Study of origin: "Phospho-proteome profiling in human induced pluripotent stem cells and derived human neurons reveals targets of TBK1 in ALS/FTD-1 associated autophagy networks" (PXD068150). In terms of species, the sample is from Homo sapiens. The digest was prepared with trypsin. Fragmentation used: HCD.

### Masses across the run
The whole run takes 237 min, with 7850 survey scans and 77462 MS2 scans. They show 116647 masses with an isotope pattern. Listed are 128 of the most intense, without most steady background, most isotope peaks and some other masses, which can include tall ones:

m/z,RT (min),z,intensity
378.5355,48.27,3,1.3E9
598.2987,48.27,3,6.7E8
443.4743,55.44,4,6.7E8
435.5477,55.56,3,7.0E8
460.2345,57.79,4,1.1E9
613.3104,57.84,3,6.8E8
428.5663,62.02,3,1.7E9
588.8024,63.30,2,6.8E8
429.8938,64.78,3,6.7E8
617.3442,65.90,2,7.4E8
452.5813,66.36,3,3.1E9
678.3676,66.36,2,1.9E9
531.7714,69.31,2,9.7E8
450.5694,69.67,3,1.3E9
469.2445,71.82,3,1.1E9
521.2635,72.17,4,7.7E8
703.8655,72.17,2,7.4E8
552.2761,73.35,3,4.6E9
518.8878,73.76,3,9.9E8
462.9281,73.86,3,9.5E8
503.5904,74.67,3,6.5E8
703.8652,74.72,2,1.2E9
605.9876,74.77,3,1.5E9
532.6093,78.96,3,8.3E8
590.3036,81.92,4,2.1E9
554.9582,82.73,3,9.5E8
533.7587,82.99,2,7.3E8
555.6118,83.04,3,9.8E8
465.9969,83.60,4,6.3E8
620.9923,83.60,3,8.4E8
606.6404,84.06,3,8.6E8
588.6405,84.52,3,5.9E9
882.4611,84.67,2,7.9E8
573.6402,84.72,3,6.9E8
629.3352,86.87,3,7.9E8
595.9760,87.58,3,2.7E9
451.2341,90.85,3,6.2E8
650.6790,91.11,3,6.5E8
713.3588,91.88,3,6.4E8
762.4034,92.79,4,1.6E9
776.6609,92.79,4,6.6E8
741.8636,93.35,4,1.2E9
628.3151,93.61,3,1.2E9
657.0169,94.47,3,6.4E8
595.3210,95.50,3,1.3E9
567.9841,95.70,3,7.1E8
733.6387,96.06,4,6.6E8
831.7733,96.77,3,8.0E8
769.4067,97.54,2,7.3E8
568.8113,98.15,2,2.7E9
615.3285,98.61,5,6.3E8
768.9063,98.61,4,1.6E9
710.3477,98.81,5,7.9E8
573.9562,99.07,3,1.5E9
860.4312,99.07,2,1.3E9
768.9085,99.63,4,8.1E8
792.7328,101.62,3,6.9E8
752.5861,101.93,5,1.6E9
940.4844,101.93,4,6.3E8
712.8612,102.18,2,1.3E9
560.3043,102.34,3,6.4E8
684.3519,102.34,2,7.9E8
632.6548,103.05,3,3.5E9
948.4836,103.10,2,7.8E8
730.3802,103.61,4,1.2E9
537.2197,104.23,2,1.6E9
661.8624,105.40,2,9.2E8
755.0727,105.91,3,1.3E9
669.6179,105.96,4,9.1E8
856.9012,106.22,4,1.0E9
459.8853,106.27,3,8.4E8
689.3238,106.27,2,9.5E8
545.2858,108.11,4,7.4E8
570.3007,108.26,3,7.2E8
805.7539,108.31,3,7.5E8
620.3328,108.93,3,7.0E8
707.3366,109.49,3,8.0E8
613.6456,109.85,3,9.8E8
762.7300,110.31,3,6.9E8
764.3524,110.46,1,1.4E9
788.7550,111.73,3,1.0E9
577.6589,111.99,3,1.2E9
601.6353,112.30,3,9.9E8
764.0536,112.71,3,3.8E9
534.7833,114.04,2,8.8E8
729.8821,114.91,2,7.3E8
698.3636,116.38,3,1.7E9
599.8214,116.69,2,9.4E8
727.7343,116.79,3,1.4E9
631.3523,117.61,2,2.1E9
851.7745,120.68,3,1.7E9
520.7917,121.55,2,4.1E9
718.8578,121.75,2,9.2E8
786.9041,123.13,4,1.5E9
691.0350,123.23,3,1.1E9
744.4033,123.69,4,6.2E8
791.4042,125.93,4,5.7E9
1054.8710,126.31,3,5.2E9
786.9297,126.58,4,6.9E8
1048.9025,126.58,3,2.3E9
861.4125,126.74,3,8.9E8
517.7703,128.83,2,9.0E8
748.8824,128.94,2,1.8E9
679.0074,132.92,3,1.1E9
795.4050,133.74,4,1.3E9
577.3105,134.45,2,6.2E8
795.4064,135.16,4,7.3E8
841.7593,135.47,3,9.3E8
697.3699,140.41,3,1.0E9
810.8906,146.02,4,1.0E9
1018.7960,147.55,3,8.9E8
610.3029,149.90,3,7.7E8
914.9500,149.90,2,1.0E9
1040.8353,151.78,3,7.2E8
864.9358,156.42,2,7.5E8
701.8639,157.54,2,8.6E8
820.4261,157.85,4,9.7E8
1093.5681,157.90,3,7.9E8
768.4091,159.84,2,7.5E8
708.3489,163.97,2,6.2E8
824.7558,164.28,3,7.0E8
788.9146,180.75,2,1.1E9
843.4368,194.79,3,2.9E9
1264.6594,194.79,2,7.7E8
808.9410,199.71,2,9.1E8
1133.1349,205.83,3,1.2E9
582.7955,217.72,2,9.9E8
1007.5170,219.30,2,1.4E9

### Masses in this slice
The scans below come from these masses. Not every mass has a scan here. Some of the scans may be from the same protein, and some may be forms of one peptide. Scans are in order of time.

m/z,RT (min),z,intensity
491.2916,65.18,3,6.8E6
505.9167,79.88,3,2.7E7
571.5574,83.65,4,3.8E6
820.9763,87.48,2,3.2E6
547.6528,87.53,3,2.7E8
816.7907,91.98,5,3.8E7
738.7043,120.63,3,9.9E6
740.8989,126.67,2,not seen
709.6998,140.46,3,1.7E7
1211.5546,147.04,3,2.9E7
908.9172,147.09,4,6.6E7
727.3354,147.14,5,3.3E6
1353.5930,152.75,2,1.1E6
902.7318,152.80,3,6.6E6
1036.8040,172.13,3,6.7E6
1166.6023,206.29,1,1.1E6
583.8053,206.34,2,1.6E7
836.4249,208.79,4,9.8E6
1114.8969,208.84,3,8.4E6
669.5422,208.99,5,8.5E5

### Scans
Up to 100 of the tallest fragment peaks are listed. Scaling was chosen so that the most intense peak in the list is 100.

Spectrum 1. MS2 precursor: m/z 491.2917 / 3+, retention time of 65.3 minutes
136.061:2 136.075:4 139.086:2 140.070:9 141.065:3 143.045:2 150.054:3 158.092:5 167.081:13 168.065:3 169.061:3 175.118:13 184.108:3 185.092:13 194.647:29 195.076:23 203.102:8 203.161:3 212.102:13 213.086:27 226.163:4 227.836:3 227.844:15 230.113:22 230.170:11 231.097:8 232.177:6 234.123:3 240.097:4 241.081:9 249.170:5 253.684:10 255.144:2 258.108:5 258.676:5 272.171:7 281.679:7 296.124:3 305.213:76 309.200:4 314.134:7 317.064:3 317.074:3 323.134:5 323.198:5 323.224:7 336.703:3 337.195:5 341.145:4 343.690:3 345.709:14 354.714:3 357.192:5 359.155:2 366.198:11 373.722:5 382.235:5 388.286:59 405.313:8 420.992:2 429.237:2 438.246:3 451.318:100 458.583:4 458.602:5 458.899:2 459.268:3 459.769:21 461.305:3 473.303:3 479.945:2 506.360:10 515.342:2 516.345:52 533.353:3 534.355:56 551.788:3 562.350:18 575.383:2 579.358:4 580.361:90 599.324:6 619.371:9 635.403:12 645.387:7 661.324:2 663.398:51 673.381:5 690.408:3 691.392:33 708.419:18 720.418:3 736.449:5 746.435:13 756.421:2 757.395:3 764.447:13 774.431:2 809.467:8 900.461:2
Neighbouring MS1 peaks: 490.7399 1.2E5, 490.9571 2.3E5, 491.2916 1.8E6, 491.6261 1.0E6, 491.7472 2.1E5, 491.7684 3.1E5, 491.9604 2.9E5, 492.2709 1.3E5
Fragment ions: 451.32 (y1 +K(tmtpro)); 226.16 (y1++); 580.36 (y2 +E); 708.42 (y3 +Q); 354.71 (y3++); 809.47 (y4 +T); 534.36 (b2 +K(tmtpro)T); 663.40 (b3 +E); 764.45 (b4 +T); 562.35 (y2-H2O); 281.68 (y2-H2O++); 690.41 (y3-H2O); 691.39 (y3-NH3); 345.71 (y3-H2O++); 516.35 (b2-H2O); 258.68 (b2-H2O++); 645.39 (b3-H2O); 323.20 (b3-H2O++); 746.44 (b4-H2O); 373.72 (b4-H2O++); 438.25 (b5-NH3++); 405.31 (a1); 506.36 (a2); 635.40 (a3); 736.45 (a4); 203.10 (TE-CO internal); 212.10 (TQ-H2O internal); 213.09 (TE-H2O internal); 230.11 (TQ internal); 231.10 (TE internal); 240.10 (QE-H2O internal); 258.11 (QE internal); 341.15 (ETQ-H2O internal); 359.16 (ETQ internal); 305.21 (intact tag)
Putative IDs:
- K(tmtpro)TETQEK(tmtpro), 65%

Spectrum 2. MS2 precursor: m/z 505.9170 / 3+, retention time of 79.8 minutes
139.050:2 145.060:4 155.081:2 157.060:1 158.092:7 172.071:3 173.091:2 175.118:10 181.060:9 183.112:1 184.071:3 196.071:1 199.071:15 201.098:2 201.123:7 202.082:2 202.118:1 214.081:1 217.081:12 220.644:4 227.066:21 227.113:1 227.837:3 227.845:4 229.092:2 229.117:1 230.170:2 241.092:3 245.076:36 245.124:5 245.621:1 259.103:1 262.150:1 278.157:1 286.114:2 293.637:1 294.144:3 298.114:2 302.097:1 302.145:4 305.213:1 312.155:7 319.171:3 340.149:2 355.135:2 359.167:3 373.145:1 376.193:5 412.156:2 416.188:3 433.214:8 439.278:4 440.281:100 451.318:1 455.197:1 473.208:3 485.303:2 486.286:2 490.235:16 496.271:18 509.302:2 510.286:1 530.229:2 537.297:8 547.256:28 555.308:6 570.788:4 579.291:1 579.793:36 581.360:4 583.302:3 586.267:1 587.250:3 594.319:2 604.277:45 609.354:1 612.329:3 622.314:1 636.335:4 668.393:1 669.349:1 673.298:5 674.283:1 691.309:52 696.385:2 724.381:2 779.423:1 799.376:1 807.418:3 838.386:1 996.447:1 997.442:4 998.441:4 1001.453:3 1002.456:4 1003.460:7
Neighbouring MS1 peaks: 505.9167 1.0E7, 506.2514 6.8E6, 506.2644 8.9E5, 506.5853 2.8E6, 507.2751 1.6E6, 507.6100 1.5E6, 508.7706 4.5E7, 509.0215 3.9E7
Fragment ions: 175.12 (y1 +R); 262.15 (y2 +S); 319.17 (y3 +G); 376.19 (y4 +G); 433.21 (y5 +G); 490.24 (y6 +G); 245.62 (y6++); 547.26 (y7 +G); 604.28 (y8 +G); 691.31 (y9 +S); 158.09 (y1-NH3); 245.12 (y2-NH3); 302.15 (y3-NH3); 359.17 (y4-NH3); 416.19 (y5-NH3); 473.21 (y6-NH3); 530.23 (y7-NH3); 586.27 (y8-H2O); 587.25 (y8-NH3); 293.64 (y8-H2O++); 673.30 (y9-H2O); 674.28 (y9-NH3); 807.42 (b4-H2O); 172.07 (GGG internal); 184.07 (SGG-H2O internal); 202.08 (SGG internal); 229.09 (GGGG internal); 259.10 (SGGG internal); 305.21 (intact tag)
Putative IDs:
- (tmtpro)-EDIYSGGGGGGSR, 99%

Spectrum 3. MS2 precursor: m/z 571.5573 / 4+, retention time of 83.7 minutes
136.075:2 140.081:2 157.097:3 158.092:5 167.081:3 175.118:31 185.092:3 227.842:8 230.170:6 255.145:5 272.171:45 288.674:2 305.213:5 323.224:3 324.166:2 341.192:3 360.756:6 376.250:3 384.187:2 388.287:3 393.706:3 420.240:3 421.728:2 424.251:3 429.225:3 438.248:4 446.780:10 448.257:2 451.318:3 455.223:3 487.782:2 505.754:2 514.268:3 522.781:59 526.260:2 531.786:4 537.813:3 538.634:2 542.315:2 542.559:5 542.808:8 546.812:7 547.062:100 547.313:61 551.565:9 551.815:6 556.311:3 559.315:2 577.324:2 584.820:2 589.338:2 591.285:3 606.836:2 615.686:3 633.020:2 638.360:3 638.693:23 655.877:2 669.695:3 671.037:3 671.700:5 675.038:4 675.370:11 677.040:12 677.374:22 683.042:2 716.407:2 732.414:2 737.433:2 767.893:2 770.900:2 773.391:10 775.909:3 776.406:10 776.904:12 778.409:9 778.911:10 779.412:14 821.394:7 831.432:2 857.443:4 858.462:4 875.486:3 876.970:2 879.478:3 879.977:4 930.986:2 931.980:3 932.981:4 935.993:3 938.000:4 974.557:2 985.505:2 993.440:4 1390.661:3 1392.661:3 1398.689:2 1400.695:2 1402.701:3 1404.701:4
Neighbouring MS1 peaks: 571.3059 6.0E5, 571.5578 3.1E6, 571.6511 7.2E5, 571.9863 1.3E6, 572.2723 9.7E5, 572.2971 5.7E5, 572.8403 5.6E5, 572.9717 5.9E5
Fragment ions: 175.12 (y1 +R); 272.17 (y2 +P); 420.24 (b1 +(tmtpro)-D); 288.67 (b2++ +R); 875.49 (b5 +VAE); 438.25 (b5++); 974.56 (b6 +V); 487.78 (b6++); 556.31 (b7++ +H); 606.84 (b8++ +T); 615.69 (b11+++ +AK(tmtpro)E); 158.09 (y1-NH3); 255.15 (y2-NH3); 341.19 (y3-H3PO4); 537.81 (y7-H3PO4++); 655.88 (y9-H3PO4++); 559.32 (b2-NH3); 858.46 (b5-NH3); 547.06 (precursor-H3PO4++++); 305.21 (intact tag); 547.31 (precursor-H3PO4++++ iso1)
Putative IDs:
- (tmtpro)-DRVAEVHTAK(tmtpro)ES(ph)PR, 99%

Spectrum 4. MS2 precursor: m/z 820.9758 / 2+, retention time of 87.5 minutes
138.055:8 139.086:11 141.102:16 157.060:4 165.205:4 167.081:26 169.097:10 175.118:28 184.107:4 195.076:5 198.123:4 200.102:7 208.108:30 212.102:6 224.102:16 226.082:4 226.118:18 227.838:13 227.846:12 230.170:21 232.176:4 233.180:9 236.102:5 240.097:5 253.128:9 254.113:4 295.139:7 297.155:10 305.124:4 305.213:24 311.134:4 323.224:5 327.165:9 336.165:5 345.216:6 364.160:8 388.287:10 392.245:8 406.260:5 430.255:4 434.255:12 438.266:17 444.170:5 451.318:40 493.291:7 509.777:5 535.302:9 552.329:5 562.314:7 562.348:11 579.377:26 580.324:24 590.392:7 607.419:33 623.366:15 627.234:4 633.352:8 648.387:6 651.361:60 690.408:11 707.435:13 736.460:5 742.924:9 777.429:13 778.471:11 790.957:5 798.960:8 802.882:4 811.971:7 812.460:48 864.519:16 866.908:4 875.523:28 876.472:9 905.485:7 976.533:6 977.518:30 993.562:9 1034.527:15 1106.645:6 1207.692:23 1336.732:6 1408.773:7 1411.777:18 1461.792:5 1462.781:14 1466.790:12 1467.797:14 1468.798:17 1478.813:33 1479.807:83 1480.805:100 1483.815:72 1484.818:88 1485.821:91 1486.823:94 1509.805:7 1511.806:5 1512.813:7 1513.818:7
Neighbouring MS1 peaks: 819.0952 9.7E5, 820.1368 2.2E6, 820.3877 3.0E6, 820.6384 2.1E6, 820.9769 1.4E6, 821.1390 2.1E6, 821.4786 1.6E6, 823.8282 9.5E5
Fragment ions: 175.12 (y1 +R); 607.42 (y2 +K(tmtpro)); 736.46 (y3 +E); 864.52 (y4 +Q); 993.56 (y5 +E); 1106.65 (y6 +I); 1207.69 (y7 +T); 434.26 (b1 +(tmtpro)-E); 535.30 (b2 +T); 648.39 (b3 +I); 777.43 (b4 +E); 905.49 (b5 +Q); 1034.53 (b6 +E); 590.39 (y2-NH3); 976.53 (y5-NH3); 406.26 (a1); 811.97 (precursor-H2O++); 812.46 (precursor-NH3++); 305.21 (intact tag)
Putative IDs:
- (tmtpro)-ETIEQEK(tmtpro)R, 99%

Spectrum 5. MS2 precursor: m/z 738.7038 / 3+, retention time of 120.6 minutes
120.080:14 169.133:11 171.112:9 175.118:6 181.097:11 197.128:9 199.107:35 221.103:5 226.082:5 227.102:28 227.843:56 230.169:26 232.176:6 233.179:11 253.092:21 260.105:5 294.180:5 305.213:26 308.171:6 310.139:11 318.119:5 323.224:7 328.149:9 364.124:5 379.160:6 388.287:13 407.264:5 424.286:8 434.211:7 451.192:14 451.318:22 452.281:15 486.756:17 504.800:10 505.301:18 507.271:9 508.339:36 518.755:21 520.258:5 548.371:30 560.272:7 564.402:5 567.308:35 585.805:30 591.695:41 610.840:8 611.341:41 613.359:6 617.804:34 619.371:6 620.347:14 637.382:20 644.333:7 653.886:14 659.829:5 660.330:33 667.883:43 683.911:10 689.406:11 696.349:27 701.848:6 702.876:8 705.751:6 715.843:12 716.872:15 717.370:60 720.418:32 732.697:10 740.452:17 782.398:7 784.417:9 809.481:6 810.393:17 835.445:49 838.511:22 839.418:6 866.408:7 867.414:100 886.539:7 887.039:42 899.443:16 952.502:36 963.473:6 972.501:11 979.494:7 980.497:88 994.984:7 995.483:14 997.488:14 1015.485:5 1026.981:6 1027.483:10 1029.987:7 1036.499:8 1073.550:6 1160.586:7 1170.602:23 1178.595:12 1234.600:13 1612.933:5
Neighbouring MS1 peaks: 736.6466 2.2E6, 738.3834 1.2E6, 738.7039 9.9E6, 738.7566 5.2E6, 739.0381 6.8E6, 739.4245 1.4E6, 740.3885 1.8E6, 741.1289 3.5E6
Fragment ions: 451.32 (y1 +K(tmtpro)); 508.34 (y2 +G); 637.38 (y3 +E); 784.42 (y4 +M(ox)); 899.44 (y5 +D); 1036.50 (y6 +H); 518.76 (y6++); 1234.60 (y8 +PT); 617.80 (y8++); 452.28 (b1 +(tmtpro)-F); 567.31 (b2 +D); 696.35 (b3 +E); 810.39 (b4 +N); 867.41 (b5 +G); 980.50 (b6 +L); 1178.60 (b8 +PT); 715.84 (b10++ +HD); 619.37 (y3-H2O); 720.42 (y4-CH4SO); 835.45 (y5-CH4SO); 972.50 (y6-CH4SO); 486.76 (y6-CH4SO++); 1073.55 (y7-CH4SO); 560.27 (y7-H2O++); 1170.60 (y8-CH4SO); 585.81 (y8-CH4SO++); 963.47 (b6-NH3); 1160.59 (b8-H2O); 424.29 (a1); 782.40 (a4); 839.42 (a5); 952.50 (a6); 717.37 (precursor-CH4SO+++); 732.70 (precursor-H2O+++); 451.19 (PTHD internal); 120.08 (Imm-F); 305.21 (intact tag)
Putative IDs:
- (tmtpro)-FDENGLPTHDM(ox)EGK(tmtpro), 99%

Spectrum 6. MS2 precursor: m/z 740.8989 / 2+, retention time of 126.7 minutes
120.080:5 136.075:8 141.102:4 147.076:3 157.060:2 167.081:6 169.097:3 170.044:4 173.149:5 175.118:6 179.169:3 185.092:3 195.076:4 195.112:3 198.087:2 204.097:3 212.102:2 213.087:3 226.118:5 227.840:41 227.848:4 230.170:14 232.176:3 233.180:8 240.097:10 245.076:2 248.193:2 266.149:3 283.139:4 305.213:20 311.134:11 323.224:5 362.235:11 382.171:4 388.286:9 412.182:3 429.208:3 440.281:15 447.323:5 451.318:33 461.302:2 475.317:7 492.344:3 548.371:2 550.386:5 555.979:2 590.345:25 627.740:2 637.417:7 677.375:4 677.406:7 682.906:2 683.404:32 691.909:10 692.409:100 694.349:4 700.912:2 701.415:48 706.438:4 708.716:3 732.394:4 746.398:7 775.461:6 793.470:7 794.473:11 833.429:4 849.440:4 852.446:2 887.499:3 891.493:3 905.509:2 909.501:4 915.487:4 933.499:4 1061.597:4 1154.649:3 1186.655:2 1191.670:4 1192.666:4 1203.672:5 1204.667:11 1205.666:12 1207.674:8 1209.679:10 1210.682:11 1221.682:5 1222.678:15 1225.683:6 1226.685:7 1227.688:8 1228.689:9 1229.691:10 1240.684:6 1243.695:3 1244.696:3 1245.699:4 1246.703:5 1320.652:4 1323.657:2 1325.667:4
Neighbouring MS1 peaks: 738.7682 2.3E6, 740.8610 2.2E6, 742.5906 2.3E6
Fragment ions: 451.32 (y1 +K(tmtpro)); 550.39 (y2 +V); 637.42 (y3 +S); 362.24 (b1 +(tmtpro)-G); 475.32 (b2 +I); 590.35 (b3 +D); 677.38 (b4 +S); 706.44 (y4-H3PO4); 793.47 (y5-H3PO4); 746.40 (b5-H3PO4); 833.43 (b6-H3PO4); 447.32 (a2); 691.91 (precursor-H3PO4++); 305.21 (intact tag)
Putative IDs:
- (tmtpro)-GIDSS(ph)SVK(tmtpro), 95%

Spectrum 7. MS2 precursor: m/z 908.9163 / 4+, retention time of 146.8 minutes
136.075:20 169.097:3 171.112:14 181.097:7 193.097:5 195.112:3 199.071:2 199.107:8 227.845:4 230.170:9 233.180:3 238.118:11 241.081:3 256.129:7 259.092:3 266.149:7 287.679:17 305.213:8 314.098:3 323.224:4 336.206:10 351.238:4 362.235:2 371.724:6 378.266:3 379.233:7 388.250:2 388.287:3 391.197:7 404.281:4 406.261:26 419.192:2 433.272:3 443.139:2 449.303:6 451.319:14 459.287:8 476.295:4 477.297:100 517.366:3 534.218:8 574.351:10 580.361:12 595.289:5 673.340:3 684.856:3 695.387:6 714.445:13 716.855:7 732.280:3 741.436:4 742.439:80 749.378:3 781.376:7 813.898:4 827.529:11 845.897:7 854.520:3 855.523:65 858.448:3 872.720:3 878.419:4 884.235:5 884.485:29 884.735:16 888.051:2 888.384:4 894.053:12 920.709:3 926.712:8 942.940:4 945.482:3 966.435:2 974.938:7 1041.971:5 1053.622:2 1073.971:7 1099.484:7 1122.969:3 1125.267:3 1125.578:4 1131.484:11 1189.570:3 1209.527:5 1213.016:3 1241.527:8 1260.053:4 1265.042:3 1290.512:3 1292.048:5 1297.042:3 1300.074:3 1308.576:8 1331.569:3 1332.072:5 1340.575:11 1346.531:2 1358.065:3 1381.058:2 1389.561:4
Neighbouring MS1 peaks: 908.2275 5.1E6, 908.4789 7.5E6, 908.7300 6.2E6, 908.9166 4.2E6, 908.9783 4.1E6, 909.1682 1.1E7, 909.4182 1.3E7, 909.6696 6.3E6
Fragment ions: 451.32 (y1 +K(tmtpro)); 580.36 (y2 +E); 695.39 (y3 +D); 858.45 (y4 +Y); 945.48 (y5 +S); 1189.57 (y7 +PM(ox)); 595.29 (y7++); 673.34 (y8++ +R); 716.86 (y9++ +S); 781.38 (y10++ +E); 845.90 (y11++ +E); 974.94 (y13++ +EE); 1290.51 (y18++); 1389.56 (y20++ +PT); 926.71 (y20+++); 406.26 (b1 +(tmtpro)-T); 477.30 (b2 +A); 574.35 (b3 +P); 742.44 (b5 +PA); 855.52 (b6 +L); 1053.62 (b8 +PT); 1125.58 (y7-CH4SO); 684.86 (y9-CH4SO++); 749.38 (y10-CH4SO++); 813.90 (y11-CH4SO++); 942.94 (y13-CH4SO++); 1073.97 (y15-H3PO4++); 1131.48 (y16-H3PO4++); 1213.02 (y17-H3PO4++); 1241.53 (y18-H3PO4++); 1292.05 (y19-H3PO4++); 1340.58 (y20-H3PO4++); 1381.06 (y20-NH3++); 459.29 (b2-H2O); 378.27 (a1); 449.30 (a2); 714.45 (a5); 827.53 (a6); 169.10 (AP internal); 171.11 (PT-CO internal); 181.10 (PT-H2O internal); 195.11 (PP internal); 199.11 (PT internal); 238.12 (PTG-H2O internal); 241.08 (EE-H2O internal); 256.13 (PTG internal); 259.09 (EE internal); 266.15 (APP internal); 379.23 (PPAL internal); 419.19 (PTGY internal); 534.22 (PTGYD internal); 136.08 (Imm-Y); 305.21 (intact tag)
Putative IDs:
- (tmtpro)-TAPPALPTGYDS(ph)EEEEESRPM(ox)SYDEK(tmtpro), 99%

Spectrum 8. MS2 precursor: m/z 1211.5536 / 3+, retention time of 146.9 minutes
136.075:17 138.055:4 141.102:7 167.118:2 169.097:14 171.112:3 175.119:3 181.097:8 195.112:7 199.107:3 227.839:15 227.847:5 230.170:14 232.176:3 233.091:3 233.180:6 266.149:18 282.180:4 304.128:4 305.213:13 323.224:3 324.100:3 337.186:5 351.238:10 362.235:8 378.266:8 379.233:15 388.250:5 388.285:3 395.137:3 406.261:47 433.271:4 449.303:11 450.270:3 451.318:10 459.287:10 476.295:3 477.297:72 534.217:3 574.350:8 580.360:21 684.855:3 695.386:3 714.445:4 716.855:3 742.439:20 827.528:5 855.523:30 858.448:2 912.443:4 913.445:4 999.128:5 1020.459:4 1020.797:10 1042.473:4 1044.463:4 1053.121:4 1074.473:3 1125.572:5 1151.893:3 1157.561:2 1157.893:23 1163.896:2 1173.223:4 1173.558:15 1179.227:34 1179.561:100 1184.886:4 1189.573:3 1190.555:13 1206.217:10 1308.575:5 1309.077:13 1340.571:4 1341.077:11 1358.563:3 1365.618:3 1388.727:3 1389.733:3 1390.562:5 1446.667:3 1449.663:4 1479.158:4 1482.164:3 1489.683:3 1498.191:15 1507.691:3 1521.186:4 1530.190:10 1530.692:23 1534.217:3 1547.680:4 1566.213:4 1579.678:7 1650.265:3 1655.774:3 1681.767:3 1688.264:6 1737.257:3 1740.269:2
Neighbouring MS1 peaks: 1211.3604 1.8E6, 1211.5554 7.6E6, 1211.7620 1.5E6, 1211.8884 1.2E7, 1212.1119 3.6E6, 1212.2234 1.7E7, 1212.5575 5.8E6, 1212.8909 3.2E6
The same neutral mass as scan 7, at another charge and at about the same time. Shared peaks include that scan's b5, b6, y1, y2, y3, y4, y7 and y9++.
Fragment ions: 451.32 (y1 +K(tmtpro)); 580.36 (y2 +E); 695.39 (y3 +D); 858.45 (y4 +Y); 1189.57 (y7 +PM(ox)S); 716.86 (y9++ +SR); 406.26 (b1 +(tmtpro)-T); 477.30 (b2 +A); 574.35 (b3 +P); 742.44 (b5 +PA); 855.52 (b6 +L); 1388.73 (b11); 1125.57 (y7-CH4SO); 684.86 (y9-CH4SO++); 1340.57 (y20-H3PO4++); 459.29 (b2-H2O); 1173.56 (b19-H3PO4++); 378.27 (a1); 449.30 (a2); 714.45 (a5); 827.53 (a6); 266.15 (APP internal); 282.18 (PAL internal); 337.19 (APPA internal); 379.23 (PPAL internal); 534.22 (PTGYD internal); 136.08 (Imm-Y); 305.21 (intact tag); 1341.08 (y20-H3PO4++ iso1); 1389.73 (b11 iso1)
Putative IDs:
- (tmtpro)-TAPPALPTGYDS(ph)EEEEESRPM(ox)SYDEK(tmtpro), 60%
- (tmtpro)-TAPPALPTGYDSEEEEES(ph)RPM(ox)SYDEK(tmtpro), 15%
- (tmtpro)-TAPPALPT(ph)GYDSEEEEESRPM(ox)SYDEK(tmtpro), 10%

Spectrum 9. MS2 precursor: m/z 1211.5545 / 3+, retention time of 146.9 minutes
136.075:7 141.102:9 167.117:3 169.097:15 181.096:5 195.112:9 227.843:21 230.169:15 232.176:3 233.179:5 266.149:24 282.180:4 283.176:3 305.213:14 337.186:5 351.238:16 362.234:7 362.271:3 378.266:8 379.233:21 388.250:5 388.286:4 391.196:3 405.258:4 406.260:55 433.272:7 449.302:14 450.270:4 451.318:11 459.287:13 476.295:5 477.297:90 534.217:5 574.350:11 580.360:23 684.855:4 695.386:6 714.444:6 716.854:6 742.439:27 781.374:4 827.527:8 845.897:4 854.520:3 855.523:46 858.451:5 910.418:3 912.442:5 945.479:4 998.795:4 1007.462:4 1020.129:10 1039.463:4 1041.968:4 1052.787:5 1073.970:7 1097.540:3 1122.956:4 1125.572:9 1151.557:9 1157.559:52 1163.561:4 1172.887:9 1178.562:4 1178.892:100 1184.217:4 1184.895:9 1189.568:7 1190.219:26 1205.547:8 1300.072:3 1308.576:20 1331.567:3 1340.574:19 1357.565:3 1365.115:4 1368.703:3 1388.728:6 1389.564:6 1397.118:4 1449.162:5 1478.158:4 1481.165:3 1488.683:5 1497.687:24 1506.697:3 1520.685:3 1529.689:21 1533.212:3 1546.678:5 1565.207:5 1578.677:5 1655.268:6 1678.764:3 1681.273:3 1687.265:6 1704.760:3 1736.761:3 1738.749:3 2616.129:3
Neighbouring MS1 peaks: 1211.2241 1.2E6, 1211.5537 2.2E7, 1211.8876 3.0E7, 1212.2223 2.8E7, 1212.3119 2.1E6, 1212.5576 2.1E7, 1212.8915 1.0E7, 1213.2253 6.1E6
The same neutral mass as scan 7, in a different charge state and at about the same time. Recurring here: that scan's y3, y4, y5, y7, y9++, y10++, y11++ and y20++.
Fragment ions: 451.32 (y1 +K(tmtpro)); 580.36 (y2 +E); 695.39 (y3 +D); 858.45 (y4 +Y); 945.48 (y5 +S); 1189.57 (y7 +PM(ox)); 716.85 (y9++ +SR); 781.37 (y10++ +E); 845.90 (y11++ +E); 910.42 (y12++ +E); 1039.46 (y14++ +EE); 1122.96 (y15++ +S(ph)); 1389.56 (y20++); 1578.68 (y24++); 1052.79 (y24+++); 406.26 (b1 +(tmtpro)-T); 477.30 (b2 +A); 574.35 (b3 +P); 742.44 (b5 +PA); 855.52 (b6 +L); 1388.73 (b11); 1125.57 (y7-CH4SO); 1368.70 (y9-CH4SO); 684.86 (y9-CH4SO++); 1007.46 (y14-CH4SO++); 1073.97 (y15-H3PO4++); 1340.57 (y20-H3PO4++); 1357.57 (y20-CH4SO++); 1397.12 (y21-H3PO4++); 1481.17 (y23-H3PO4++); 1529.69 (y24-H3PO4++); 1546.68 (y24-CH4SO++); 1565.21 (y25-H3PO4++); 459.29 (b2-H2O); 1478.16 (b24-H3PO4++); 378.27 (a1); 449.30 (a2); 714.44 (a5); 827.53 (a6); 1178.89 (precursor-H3PO4+++); 1190.22 (precursor-CH4SO+++); 1205.55 (precursor-H2O+++); 141.10 (AP-CO internal); 167.12 (PP-CO internal); 169.10 (AP internal); 195.11 (PP internal); 266.15 (APP internal); 282.18 (PAL internal); 337.19 (APPA internal); 379.23 (PPAL internal); 534.22 (PTGYD internal); 136.08 (Imm-Y); 305.21 (intact tag)
Putative IDs:
- (tmtpro)-TAPPALPTGYDS(ph)EEEEESRPM(ox)SYDEK(tmtpro), 99%

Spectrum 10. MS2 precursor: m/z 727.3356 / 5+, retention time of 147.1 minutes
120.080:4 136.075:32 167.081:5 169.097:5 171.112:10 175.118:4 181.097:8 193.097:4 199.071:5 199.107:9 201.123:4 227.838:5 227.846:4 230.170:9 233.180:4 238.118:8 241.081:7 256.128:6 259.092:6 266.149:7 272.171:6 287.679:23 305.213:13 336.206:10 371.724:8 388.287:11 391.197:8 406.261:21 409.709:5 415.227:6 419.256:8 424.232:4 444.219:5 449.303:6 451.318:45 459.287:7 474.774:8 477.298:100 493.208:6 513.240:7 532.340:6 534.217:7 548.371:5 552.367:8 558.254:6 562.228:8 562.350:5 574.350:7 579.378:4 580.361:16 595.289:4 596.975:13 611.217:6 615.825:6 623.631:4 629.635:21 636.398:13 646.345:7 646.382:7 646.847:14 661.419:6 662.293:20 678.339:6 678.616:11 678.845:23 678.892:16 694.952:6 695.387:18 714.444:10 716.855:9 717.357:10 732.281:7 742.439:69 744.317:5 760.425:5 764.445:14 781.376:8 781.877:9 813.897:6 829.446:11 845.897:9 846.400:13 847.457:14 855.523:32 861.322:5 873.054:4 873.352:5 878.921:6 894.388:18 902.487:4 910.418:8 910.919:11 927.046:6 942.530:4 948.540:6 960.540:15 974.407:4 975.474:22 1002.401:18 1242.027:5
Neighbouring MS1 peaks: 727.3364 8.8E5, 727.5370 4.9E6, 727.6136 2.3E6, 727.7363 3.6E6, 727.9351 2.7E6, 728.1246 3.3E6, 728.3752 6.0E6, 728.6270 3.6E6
The same neutral mass as scan 9, in a different charge state and at about the same time. Shared peaks include that scan's b6, y1, y2, y3, y9++, y10++, y11++ and y12++.
Fragment ions: 451.32 (y1 +K(tmtpro)); 580.36 (y2 +E); 695.39 (y3 +D); 595.29 (y7++); 716.86 (y9++ +SR); 781.38 (y10++ +E); 845.90 (y11++ +E); 910.42 (y12++ +E); 406.26 (b1 +(tmtpro)-T); 477.30 (b2 +A); 574.35 (b3 +P); 742.44 (b5 +PA); 855.52 (b6 +L); 562.35 (y2-H2O); 813.90 (y11-CH4SO++); 459.29 (b2-H2O); 449.30 (a2); 714.44 (a5); 238.12 (PTG-H2O internal); 256.13 (PTG internal); 266.15 (APP internal); 534.22 (PTGYD internal); 136.08 (Imm-Y); 305.21 (intact tag); 717.36 (y9++ iso1); 781.88 (y10++ iso1); 846.40 (y11++ iso1); 910.92 (y12++ iso1)
Putative IDs:
- (tmtpro)-TAPPALPTGYDS(ph)EEEEESRPM(ox)SYDEK(tmtpro), 50%
- (tmtpro)-TAPPALPT(ph)GYDSEEEEESRPM(ox)SYDEK(tmtpro), 30%
- (tmtpro)-TAPPALPTGY(ph)DSEEEEESRPM(ox)SYDEK(tmtpro), 15%

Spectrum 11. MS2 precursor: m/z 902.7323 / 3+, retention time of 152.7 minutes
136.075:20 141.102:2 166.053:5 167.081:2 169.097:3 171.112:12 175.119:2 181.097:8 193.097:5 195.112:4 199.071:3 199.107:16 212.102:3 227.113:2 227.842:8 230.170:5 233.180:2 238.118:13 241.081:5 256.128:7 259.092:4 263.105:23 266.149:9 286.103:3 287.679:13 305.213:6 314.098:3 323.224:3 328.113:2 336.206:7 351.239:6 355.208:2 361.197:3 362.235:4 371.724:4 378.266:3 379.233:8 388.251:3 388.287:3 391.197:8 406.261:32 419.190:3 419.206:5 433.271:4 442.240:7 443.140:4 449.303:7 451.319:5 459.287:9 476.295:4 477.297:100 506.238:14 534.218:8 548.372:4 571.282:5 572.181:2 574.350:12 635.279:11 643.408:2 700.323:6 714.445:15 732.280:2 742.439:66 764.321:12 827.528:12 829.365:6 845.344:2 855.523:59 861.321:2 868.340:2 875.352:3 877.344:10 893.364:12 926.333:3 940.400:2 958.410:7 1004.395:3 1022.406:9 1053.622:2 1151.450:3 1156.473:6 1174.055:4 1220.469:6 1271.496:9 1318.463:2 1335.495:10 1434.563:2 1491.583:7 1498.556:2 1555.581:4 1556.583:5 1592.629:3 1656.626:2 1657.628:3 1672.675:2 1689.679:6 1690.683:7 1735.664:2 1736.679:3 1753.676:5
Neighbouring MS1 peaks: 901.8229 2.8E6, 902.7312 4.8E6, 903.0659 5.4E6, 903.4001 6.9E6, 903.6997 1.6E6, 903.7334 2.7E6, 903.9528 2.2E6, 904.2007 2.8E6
Against scan 7, this peptide measures about 926.46 Da lighter. Shared peaks include scan 7's b1, b2, b3, b5, b6 and b8. Moved by the same mass, divided by the ion's charge: scan 7's y7 to 263.11 (y2 here), y20++ to 926.33 (y15++ here).
Fragment ions: 166.05 (y1 +M(ox)); 263.11 (y2 +P); 419.21 (y3 +R); 506.24 (y4 +S); 635.28 (y5 +E); 764.32 (y6 +E); 893.36 (y7 +E); 1022.41 (y8 +E); 1151.45 (y9 +E); 926.33 (y15++); 406.26 (b1 +(tmtpro)-T); 477.30 (b2 +A); 574.35 (b3 +P); 742.44 (b5 +PA); 855.52 (b6 +L); 1053.62 (b8 +PT); 199.11 (y2-CH4SO); 355.21 (y3-CH4SO); 442.24 (y4-CH4SO); 571.28 (y5-CH4SO); 700.32 (y6-CH4SO); 829.37 (y7-CH4SO); 875.35 (y7-H2O); 958.41 (y8-CH4SO); 1004.40 (y8-H2O); 1220.47 (y10-H3PO4); 1335.50 (y11-H3PO4); 1498.56 (y12-H3PO4); 1555.58 (y13-H3PO4); 1656.63 (y14-H3PO4); 1753.68 (y15-H3PO4); 877.34 (y15-H3PO4++); 459.29 (b2-H2O); 378.27 (a1); 449.30 (a2); 714.45 (a5); 827.53 (a6); 141.10 (AP-CO internal); 169.10 (AP internal); 195.11 (PP internal); 238.12 (PTG-H2O internal); 241.08 (EE-H2O internal); 256.13 (PTG internal); 259.09 (EE internal); 266.15 (APP internal); 379.23 (PPAL internal); 419.19 (PTGY internal); 534.22 (PTGYD internal); 136.08 (Imm-Y); 305.21 (intact tag); 1556.58 (y13-H3PO4 iso1); 1657.63 (y14-H3PO4 iso1)
Putative IDs:
- (tmtpro)-TAPPALPTGYDS(ph)EEEEESRPM(ox), 99%

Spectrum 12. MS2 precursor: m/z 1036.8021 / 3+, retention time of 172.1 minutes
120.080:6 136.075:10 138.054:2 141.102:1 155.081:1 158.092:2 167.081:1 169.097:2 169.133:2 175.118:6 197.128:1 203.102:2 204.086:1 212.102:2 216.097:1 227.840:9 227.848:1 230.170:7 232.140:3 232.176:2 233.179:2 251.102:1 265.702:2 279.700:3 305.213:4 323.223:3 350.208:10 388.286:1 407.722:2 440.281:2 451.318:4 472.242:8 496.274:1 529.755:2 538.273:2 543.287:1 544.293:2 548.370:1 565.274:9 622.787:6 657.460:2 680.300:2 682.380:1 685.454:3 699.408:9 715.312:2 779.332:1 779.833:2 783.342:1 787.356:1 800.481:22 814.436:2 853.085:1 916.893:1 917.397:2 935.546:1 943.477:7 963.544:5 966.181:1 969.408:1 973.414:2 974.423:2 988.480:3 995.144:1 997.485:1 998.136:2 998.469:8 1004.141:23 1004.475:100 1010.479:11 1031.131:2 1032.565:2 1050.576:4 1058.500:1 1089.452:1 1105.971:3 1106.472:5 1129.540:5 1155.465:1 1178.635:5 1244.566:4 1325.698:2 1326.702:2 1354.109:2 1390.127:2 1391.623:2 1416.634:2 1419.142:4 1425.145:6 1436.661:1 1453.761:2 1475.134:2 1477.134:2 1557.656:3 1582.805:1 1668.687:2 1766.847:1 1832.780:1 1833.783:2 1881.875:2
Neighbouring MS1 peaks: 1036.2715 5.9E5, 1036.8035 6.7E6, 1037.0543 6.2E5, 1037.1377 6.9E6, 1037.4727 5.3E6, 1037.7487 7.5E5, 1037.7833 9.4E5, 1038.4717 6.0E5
Fragment ions: none made
Putative IDs: unknown

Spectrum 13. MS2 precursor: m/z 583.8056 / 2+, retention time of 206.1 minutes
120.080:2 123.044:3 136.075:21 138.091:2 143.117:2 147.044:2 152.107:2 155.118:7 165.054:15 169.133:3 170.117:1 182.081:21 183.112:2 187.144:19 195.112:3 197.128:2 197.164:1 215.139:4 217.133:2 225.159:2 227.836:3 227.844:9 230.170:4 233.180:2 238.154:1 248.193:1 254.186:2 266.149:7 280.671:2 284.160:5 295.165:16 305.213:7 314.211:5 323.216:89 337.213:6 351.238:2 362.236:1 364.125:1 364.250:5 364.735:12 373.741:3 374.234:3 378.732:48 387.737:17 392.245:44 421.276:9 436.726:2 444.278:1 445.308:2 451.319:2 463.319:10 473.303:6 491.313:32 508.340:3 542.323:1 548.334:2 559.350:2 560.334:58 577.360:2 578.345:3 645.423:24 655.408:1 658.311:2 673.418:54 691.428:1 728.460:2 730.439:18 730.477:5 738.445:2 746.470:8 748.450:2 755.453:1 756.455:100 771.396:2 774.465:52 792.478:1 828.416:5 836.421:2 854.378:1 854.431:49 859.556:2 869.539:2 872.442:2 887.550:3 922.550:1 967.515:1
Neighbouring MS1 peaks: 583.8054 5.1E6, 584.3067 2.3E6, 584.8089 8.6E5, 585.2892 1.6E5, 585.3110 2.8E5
Fragment ions: 182.08 (y1 +Y); 295.17 (y2 +I); 392.25 (b1 +(tmtpro)-S); 491.31 (b2 +V); 658.31 (b3 +S(ph)); 771.40 (b4 +L); 872.44 (b5 +T); 473.30 (b2-H2O); 560.33 (b3-H3PO4); 673.42 (b4-H3PO4); 774.47 (b5-H3PO4); 854.43 (b5-H2O); 887.55 (b6-H3PO4); 967.52 (b6-H2O); 364.25 (a1); 463.32 (a2); 187.14 (LT-CO internal); 197.13 (LT-H2O internal); 215.14 (LT internal); 136.08 (Imm-Y); 305.21 (intact tag)
Putative IDs:
- (tmtpro)-SVS(ph)LTIY, 99%

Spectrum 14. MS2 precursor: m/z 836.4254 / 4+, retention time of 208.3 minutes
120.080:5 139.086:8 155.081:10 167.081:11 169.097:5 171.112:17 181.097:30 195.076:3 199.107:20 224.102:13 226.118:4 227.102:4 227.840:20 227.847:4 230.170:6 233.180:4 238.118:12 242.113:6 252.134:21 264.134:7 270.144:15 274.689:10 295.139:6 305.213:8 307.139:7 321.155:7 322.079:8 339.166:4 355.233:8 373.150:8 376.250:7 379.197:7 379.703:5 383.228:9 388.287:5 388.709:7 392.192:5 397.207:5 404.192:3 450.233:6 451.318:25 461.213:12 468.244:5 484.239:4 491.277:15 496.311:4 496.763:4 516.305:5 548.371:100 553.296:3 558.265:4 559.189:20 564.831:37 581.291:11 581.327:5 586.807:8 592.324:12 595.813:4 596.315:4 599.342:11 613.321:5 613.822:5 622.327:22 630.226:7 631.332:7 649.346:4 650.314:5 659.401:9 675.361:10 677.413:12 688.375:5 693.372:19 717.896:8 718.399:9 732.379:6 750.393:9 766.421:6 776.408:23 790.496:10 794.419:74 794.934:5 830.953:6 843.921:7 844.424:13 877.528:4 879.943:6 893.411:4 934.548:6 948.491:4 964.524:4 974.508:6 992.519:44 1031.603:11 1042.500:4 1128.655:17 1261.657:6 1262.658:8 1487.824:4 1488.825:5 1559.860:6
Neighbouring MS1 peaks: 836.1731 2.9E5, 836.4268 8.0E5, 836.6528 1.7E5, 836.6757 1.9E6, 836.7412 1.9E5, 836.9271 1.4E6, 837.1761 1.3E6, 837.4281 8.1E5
Fragment ions: 451.32 (y1 +K(tmtpro)); 548.37 (y2 +P); 274.69 (y2++); 677.41 (y3 +E); 790.50 (y4 +L); 877.53 (y5 +S); 934.55 (y6 +G); 1031.60 (y7 +P); 516.31 (y7++); 1128.66 (y8 +P); 564.83 (y8++); 732.38 (y11++ +PAS(ph)); 376.25 (b1 +(tmtpro)-A); 491.28 (b2 +D); 592.32 (b3 +T); 693.37 (b4 +T); 794.42 (b5 +T); 992.52 (b7 +PT); 1261.66 (b10 +PTA); 1487.82 (b12 +IL); 659.40 (y3-H2O); 599.34 (y9-H3PO4++); 843.92 (y14-H3PO4++); 675.36 (b4-H2O); 776.41 (b5-H2O); 974.51 (b7-H2O); 766.42 (a5); 964.52 (a7); 155.08 (PG internal); 169.10 (AP internal); 171.11 (TP-CO internal); 181.10 (TP-H2O internal); 199.11 (TP internal); 224.10 (PGS-H2O internal); 226.12 (APG internal); 227.10 (EP internal); 242.11 (PGS internal); 252.13 (PPG internal); 270.14 (PTA internal); 322.08 (PGS(ph) internal); 339.17 (PPGS internal); 383.23 (PTAI internal); 397.21 (TPTP internal); 468.24 (PTPTA internal); 484.24 (PGSLE internal); 496.31 (PTAIL internal); 581.29 (PPGSLE internal); 581.33 (PTPTAI internal); 305.21 (intact tag); 844.42 (y14-H3PO4++ iso1); 1262.66 (b10 iso1); 1488.83 (b12 iso1)
Putative IDs:
- (tmtpro)-ADTTTPTPTAILAPGS(ph)PAS(ph)PPGSLEPK(tmtpro), 99%

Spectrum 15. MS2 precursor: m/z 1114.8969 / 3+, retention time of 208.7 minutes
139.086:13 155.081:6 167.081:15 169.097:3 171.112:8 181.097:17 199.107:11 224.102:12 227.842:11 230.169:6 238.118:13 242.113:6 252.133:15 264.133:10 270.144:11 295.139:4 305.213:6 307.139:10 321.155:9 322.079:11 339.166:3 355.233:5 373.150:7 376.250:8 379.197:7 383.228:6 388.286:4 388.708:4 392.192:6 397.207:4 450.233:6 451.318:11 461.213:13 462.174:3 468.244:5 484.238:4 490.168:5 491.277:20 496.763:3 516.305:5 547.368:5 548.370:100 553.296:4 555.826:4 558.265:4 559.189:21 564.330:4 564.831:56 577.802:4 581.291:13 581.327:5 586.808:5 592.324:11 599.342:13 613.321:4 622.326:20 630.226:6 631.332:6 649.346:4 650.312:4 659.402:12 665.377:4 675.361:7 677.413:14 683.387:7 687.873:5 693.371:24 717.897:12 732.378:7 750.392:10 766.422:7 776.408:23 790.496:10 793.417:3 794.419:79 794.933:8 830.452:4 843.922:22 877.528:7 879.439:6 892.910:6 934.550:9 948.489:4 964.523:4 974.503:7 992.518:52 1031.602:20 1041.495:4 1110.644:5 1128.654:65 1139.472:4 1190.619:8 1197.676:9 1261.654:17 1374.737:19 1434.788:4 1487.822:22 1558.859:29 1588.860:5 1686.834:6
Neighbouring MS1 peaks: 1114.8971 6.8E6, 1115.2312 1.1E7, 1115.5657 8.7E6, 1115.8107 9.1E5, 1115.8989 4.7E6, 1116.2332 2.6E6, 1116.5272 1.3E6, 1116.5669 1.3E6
The same neutral mass as scan 14, in a different charge state and at about the same time. The peaks in common include that scan's y4, y5, y6, y7, y7++, y8, y8++ and y11++.
Fragment ions: 451.32 (y1 +K(tmtpro)); 548.37 (y2 +P); 677.41 (y3 +E); 790.50 (y4 +L); 877.53 (y5 +S); 934.55 (y6 +G); 1031.60 (y7 +P); 516.31 (y7++); 1128.65 (y8 +P); 564.83 (y8++); 732.38 (y11++ +PAS(ph)); 892.91 (y14++ +PGS(ph)); 376.25 (b1 +(tmtpro)-A); 491.28 (b2 +D); 592.32 (b3 +T); 693.37 (b4 +T); 794.42 (b5 +T); 992.52 (b7 +PT); 1190.62 (b9 +PT); 1261.65 (b10 +A); 1374.74 (b11 +I); 1487.82 (b12 +L); 1558.86 (b13 +A); 659.40 (y3-H2O); 1110.64 (y8-H2O); 555.83 (y8-H2O++); 1197.68 (y9-H3PO4); 599.34 (y9-H3PO4++); 683.39 (y11-H3PO4++); 1686.83 (y14-H3PO4); 843.92 (y14-H3PO4++); 879.44 (y15-H3PO4++); 675.36 (b4-H2O); 776.41 (b5-H2O); 974.50 (b7-H2O); 564.33 (a3); 665.38 (a4); 766.42 (a5); 964.52 (a7); 155.08 (PG internal); 169.10 (AP internal); 171.11 (TP-CO internal); 181.10 (TP-H2O internal); 199.11 (TP internal); 224.10 (PGS-H2O internal); 242.11 (PGS internal); 252.13 (PPG internal); 270.14 (PTA internal); 322.08 (PGS(ph) internal); 339.17 (PPGS internal); 383.23 (PTAI internal); 397.21 (TPTP internal); 468.24 (PTPTA internal); 484.24 (PGSLE internal); 490.17 (PGS(ph)PA internal); 581.29 (PPGSLE internal); 581.33 (PTPTAI internal); 305.21 (intact tag)
Putative IDs:
- (tmtpro)-ADTTTPTPTAILAPGS(ph)PAS(ph)PPGSLEPK(tmtpro), 99%

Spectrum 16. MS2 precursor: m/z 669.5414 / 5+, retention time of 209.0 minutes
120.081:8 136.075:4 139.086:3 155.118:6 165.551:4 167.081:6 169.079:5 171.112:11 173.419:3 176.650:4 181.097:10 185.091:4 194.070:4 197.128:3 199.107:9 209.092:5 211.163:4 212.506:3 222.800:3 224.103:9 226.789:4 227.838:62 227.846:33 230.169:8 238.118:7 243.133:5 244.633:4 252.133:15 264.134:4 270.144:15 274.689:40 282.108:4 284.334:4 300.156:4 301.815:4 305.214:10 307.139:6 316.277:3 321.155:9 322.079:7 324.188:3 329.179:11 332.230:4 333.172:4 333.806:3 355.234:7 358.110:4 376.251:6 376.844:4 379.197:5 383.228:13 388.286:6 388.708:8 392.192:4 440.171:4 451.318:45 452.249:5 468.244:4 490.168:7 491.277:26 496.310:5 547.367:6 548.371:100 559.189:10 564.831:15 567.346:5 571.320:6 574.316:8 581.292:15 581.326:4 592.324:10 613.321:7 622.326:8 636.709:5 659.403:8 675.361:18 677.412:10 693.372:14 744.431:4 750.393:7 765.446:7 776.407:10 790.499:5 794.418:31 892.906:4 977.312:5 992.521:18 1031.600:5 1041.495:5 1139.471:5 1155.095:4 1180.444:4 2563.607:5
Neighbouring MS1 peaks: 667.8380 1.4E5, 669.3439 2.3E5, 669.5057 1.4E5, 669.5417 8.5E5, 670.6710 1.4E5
Fragment ions: 451.32 (y1 +K(tmtpro)); 548.37 (y2 +P); 274.69 (y2++); 677.41 (y3 +E); 790.50 (y4 +L); 1031.60 (y7 +PGS); 564.83 (y8++ +P); 376.25 (b1 +(tmtpro)-A); 491.28 (b2 +D); 592.32 (b3 +T); 693.37 (b4 +T); 794.42 (b5 +T); 992.52 (b7 +PT); 659.40 (y3-H2O); 574.32 (b3-H2O); 675.36 (b4-H2O); 776.41 (b5-H2O); 167.08 (SP-H2O internal); 171.11 (TP-CO internal); 181.10 (TP-H2O internal); 185.09 (SP internal); 199.11 (TP internal); 243.13 (LE internal); 252.13 (PPG internal); 300.16 (TTP internal); 322.08 (PGS(ph) internal); 452.25 (PPGSL internal); 490.17 (PGS(ph)PA internal); 581.29 (PPGSLE internal); 305.21 (intact tag)
Putative IDs:
- (tmtpro)-ADTTTPTPT(ph)AILAPGS(ph)PASPPGSLEPK(tmtpro) selected as M+1, 45%
- (tmtpro)-ADTTTPTPTAILAPGS(ph)PAS(ph)PPGSLEPK(tmtpro) selected as M+1, 20%
- (tmtpro)-ADTTTPTPT(ph)AILAPGSPAS(ph)PPGSLEPK(tmtpro) selected as M+1, 15%

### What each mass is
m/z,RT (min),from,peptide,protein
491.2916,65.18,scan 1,K(tmtpro)TETQEK(tmtpro) (uncertain),"TMSB10 (or a close relative), if the peptide is right"
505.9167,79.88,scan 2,(tmtpro)-EDIYSGGGGGGSR,HNRNPA0
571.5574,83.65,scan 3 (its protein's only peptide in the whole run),(tmtpro)-DRVAEVHTAK(tmtpro)ES(ph)PR,DYNC2I1 (rests on one peptide)
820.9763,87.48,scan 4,(tmtpro)-ETIEQEK(tmtpro)R,TMSB10
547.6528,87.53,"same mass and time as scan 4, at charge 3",(tmtpro)-ETIEQEK(tmtpro)R,TMSB10
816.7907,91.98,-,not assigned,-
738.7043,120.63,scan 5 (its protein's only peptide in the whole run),(tmtpro)-FDENGLPTHDM(ox)EGK(tmtpro),CARS1 (rests on one peptide)
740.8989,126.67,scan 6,(tmtpro)-GIDSS(ph)SVK(tmtpro),WEE1
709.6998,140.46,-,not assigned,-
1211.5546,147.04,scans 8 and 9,(tmtpro)-TAPPALPTGYDS(ph)EEEEESRPM(ox)SYDEK(tmtpro),BRD2
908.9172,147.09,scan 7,(tmtpro)-TAPPALPTGYDS(ph)EEEEESRPM(ox)SYDEK(tmtpro),BRD2
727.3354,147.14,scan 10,(tmtpro)-TAPPALPTGYDS(ph)EEEEESRPM(ox)SYDEK(tmtpro) (site uncertain),BRD2
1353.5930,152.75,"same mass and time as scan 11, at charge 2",(tmtpro)-TAPPALPTGYDS(ph)EEEEESRPM(ox),BRD2
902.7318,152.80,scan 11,(tmtpro)-TAPPALPTGYDS(ph)EEEEESRPM(ox),BRD2
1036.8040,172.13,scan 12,not assigned,-
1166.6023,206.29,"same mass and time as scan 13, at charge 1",(tmtpro)-SVS(ph)LTIY,WEE1
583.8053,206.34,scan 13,(tmtpro)-SVS(ph)LTIY,WEE1
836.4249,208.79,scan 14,(tmtpro)-ADTTTPTPTAILAPGS(ph)PAS(ph)PPGSLEPK(tmtpro),BRD2
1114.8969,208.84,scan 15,(tmtpro)-ADTTTPTPTAILAPGS(ph)PAS(ph)PPGSLEPK(tmtpro),BRD2
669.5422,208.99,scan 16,(tmtpro)-ADTTTPTPT(ph)AILAPGS(ph)PASPPGSLEPK(tmtpro) selected as M+1 (site uncertain),BRD2

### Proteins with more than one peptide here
- Scans 6 and 13: 2 peptides of Wee1-like protein kinase (WEE1, P30291). These scans cover residues 200-207 and 640-646 of its 646 residues.
- Scans 7, 8, 9, 10, 11, 14, 15 and 16: 3 peptides of Bromodomain-containing protein 2 (BRD2, P25440). These scans cover residues 283-309 and 622-647 of its 801 residues.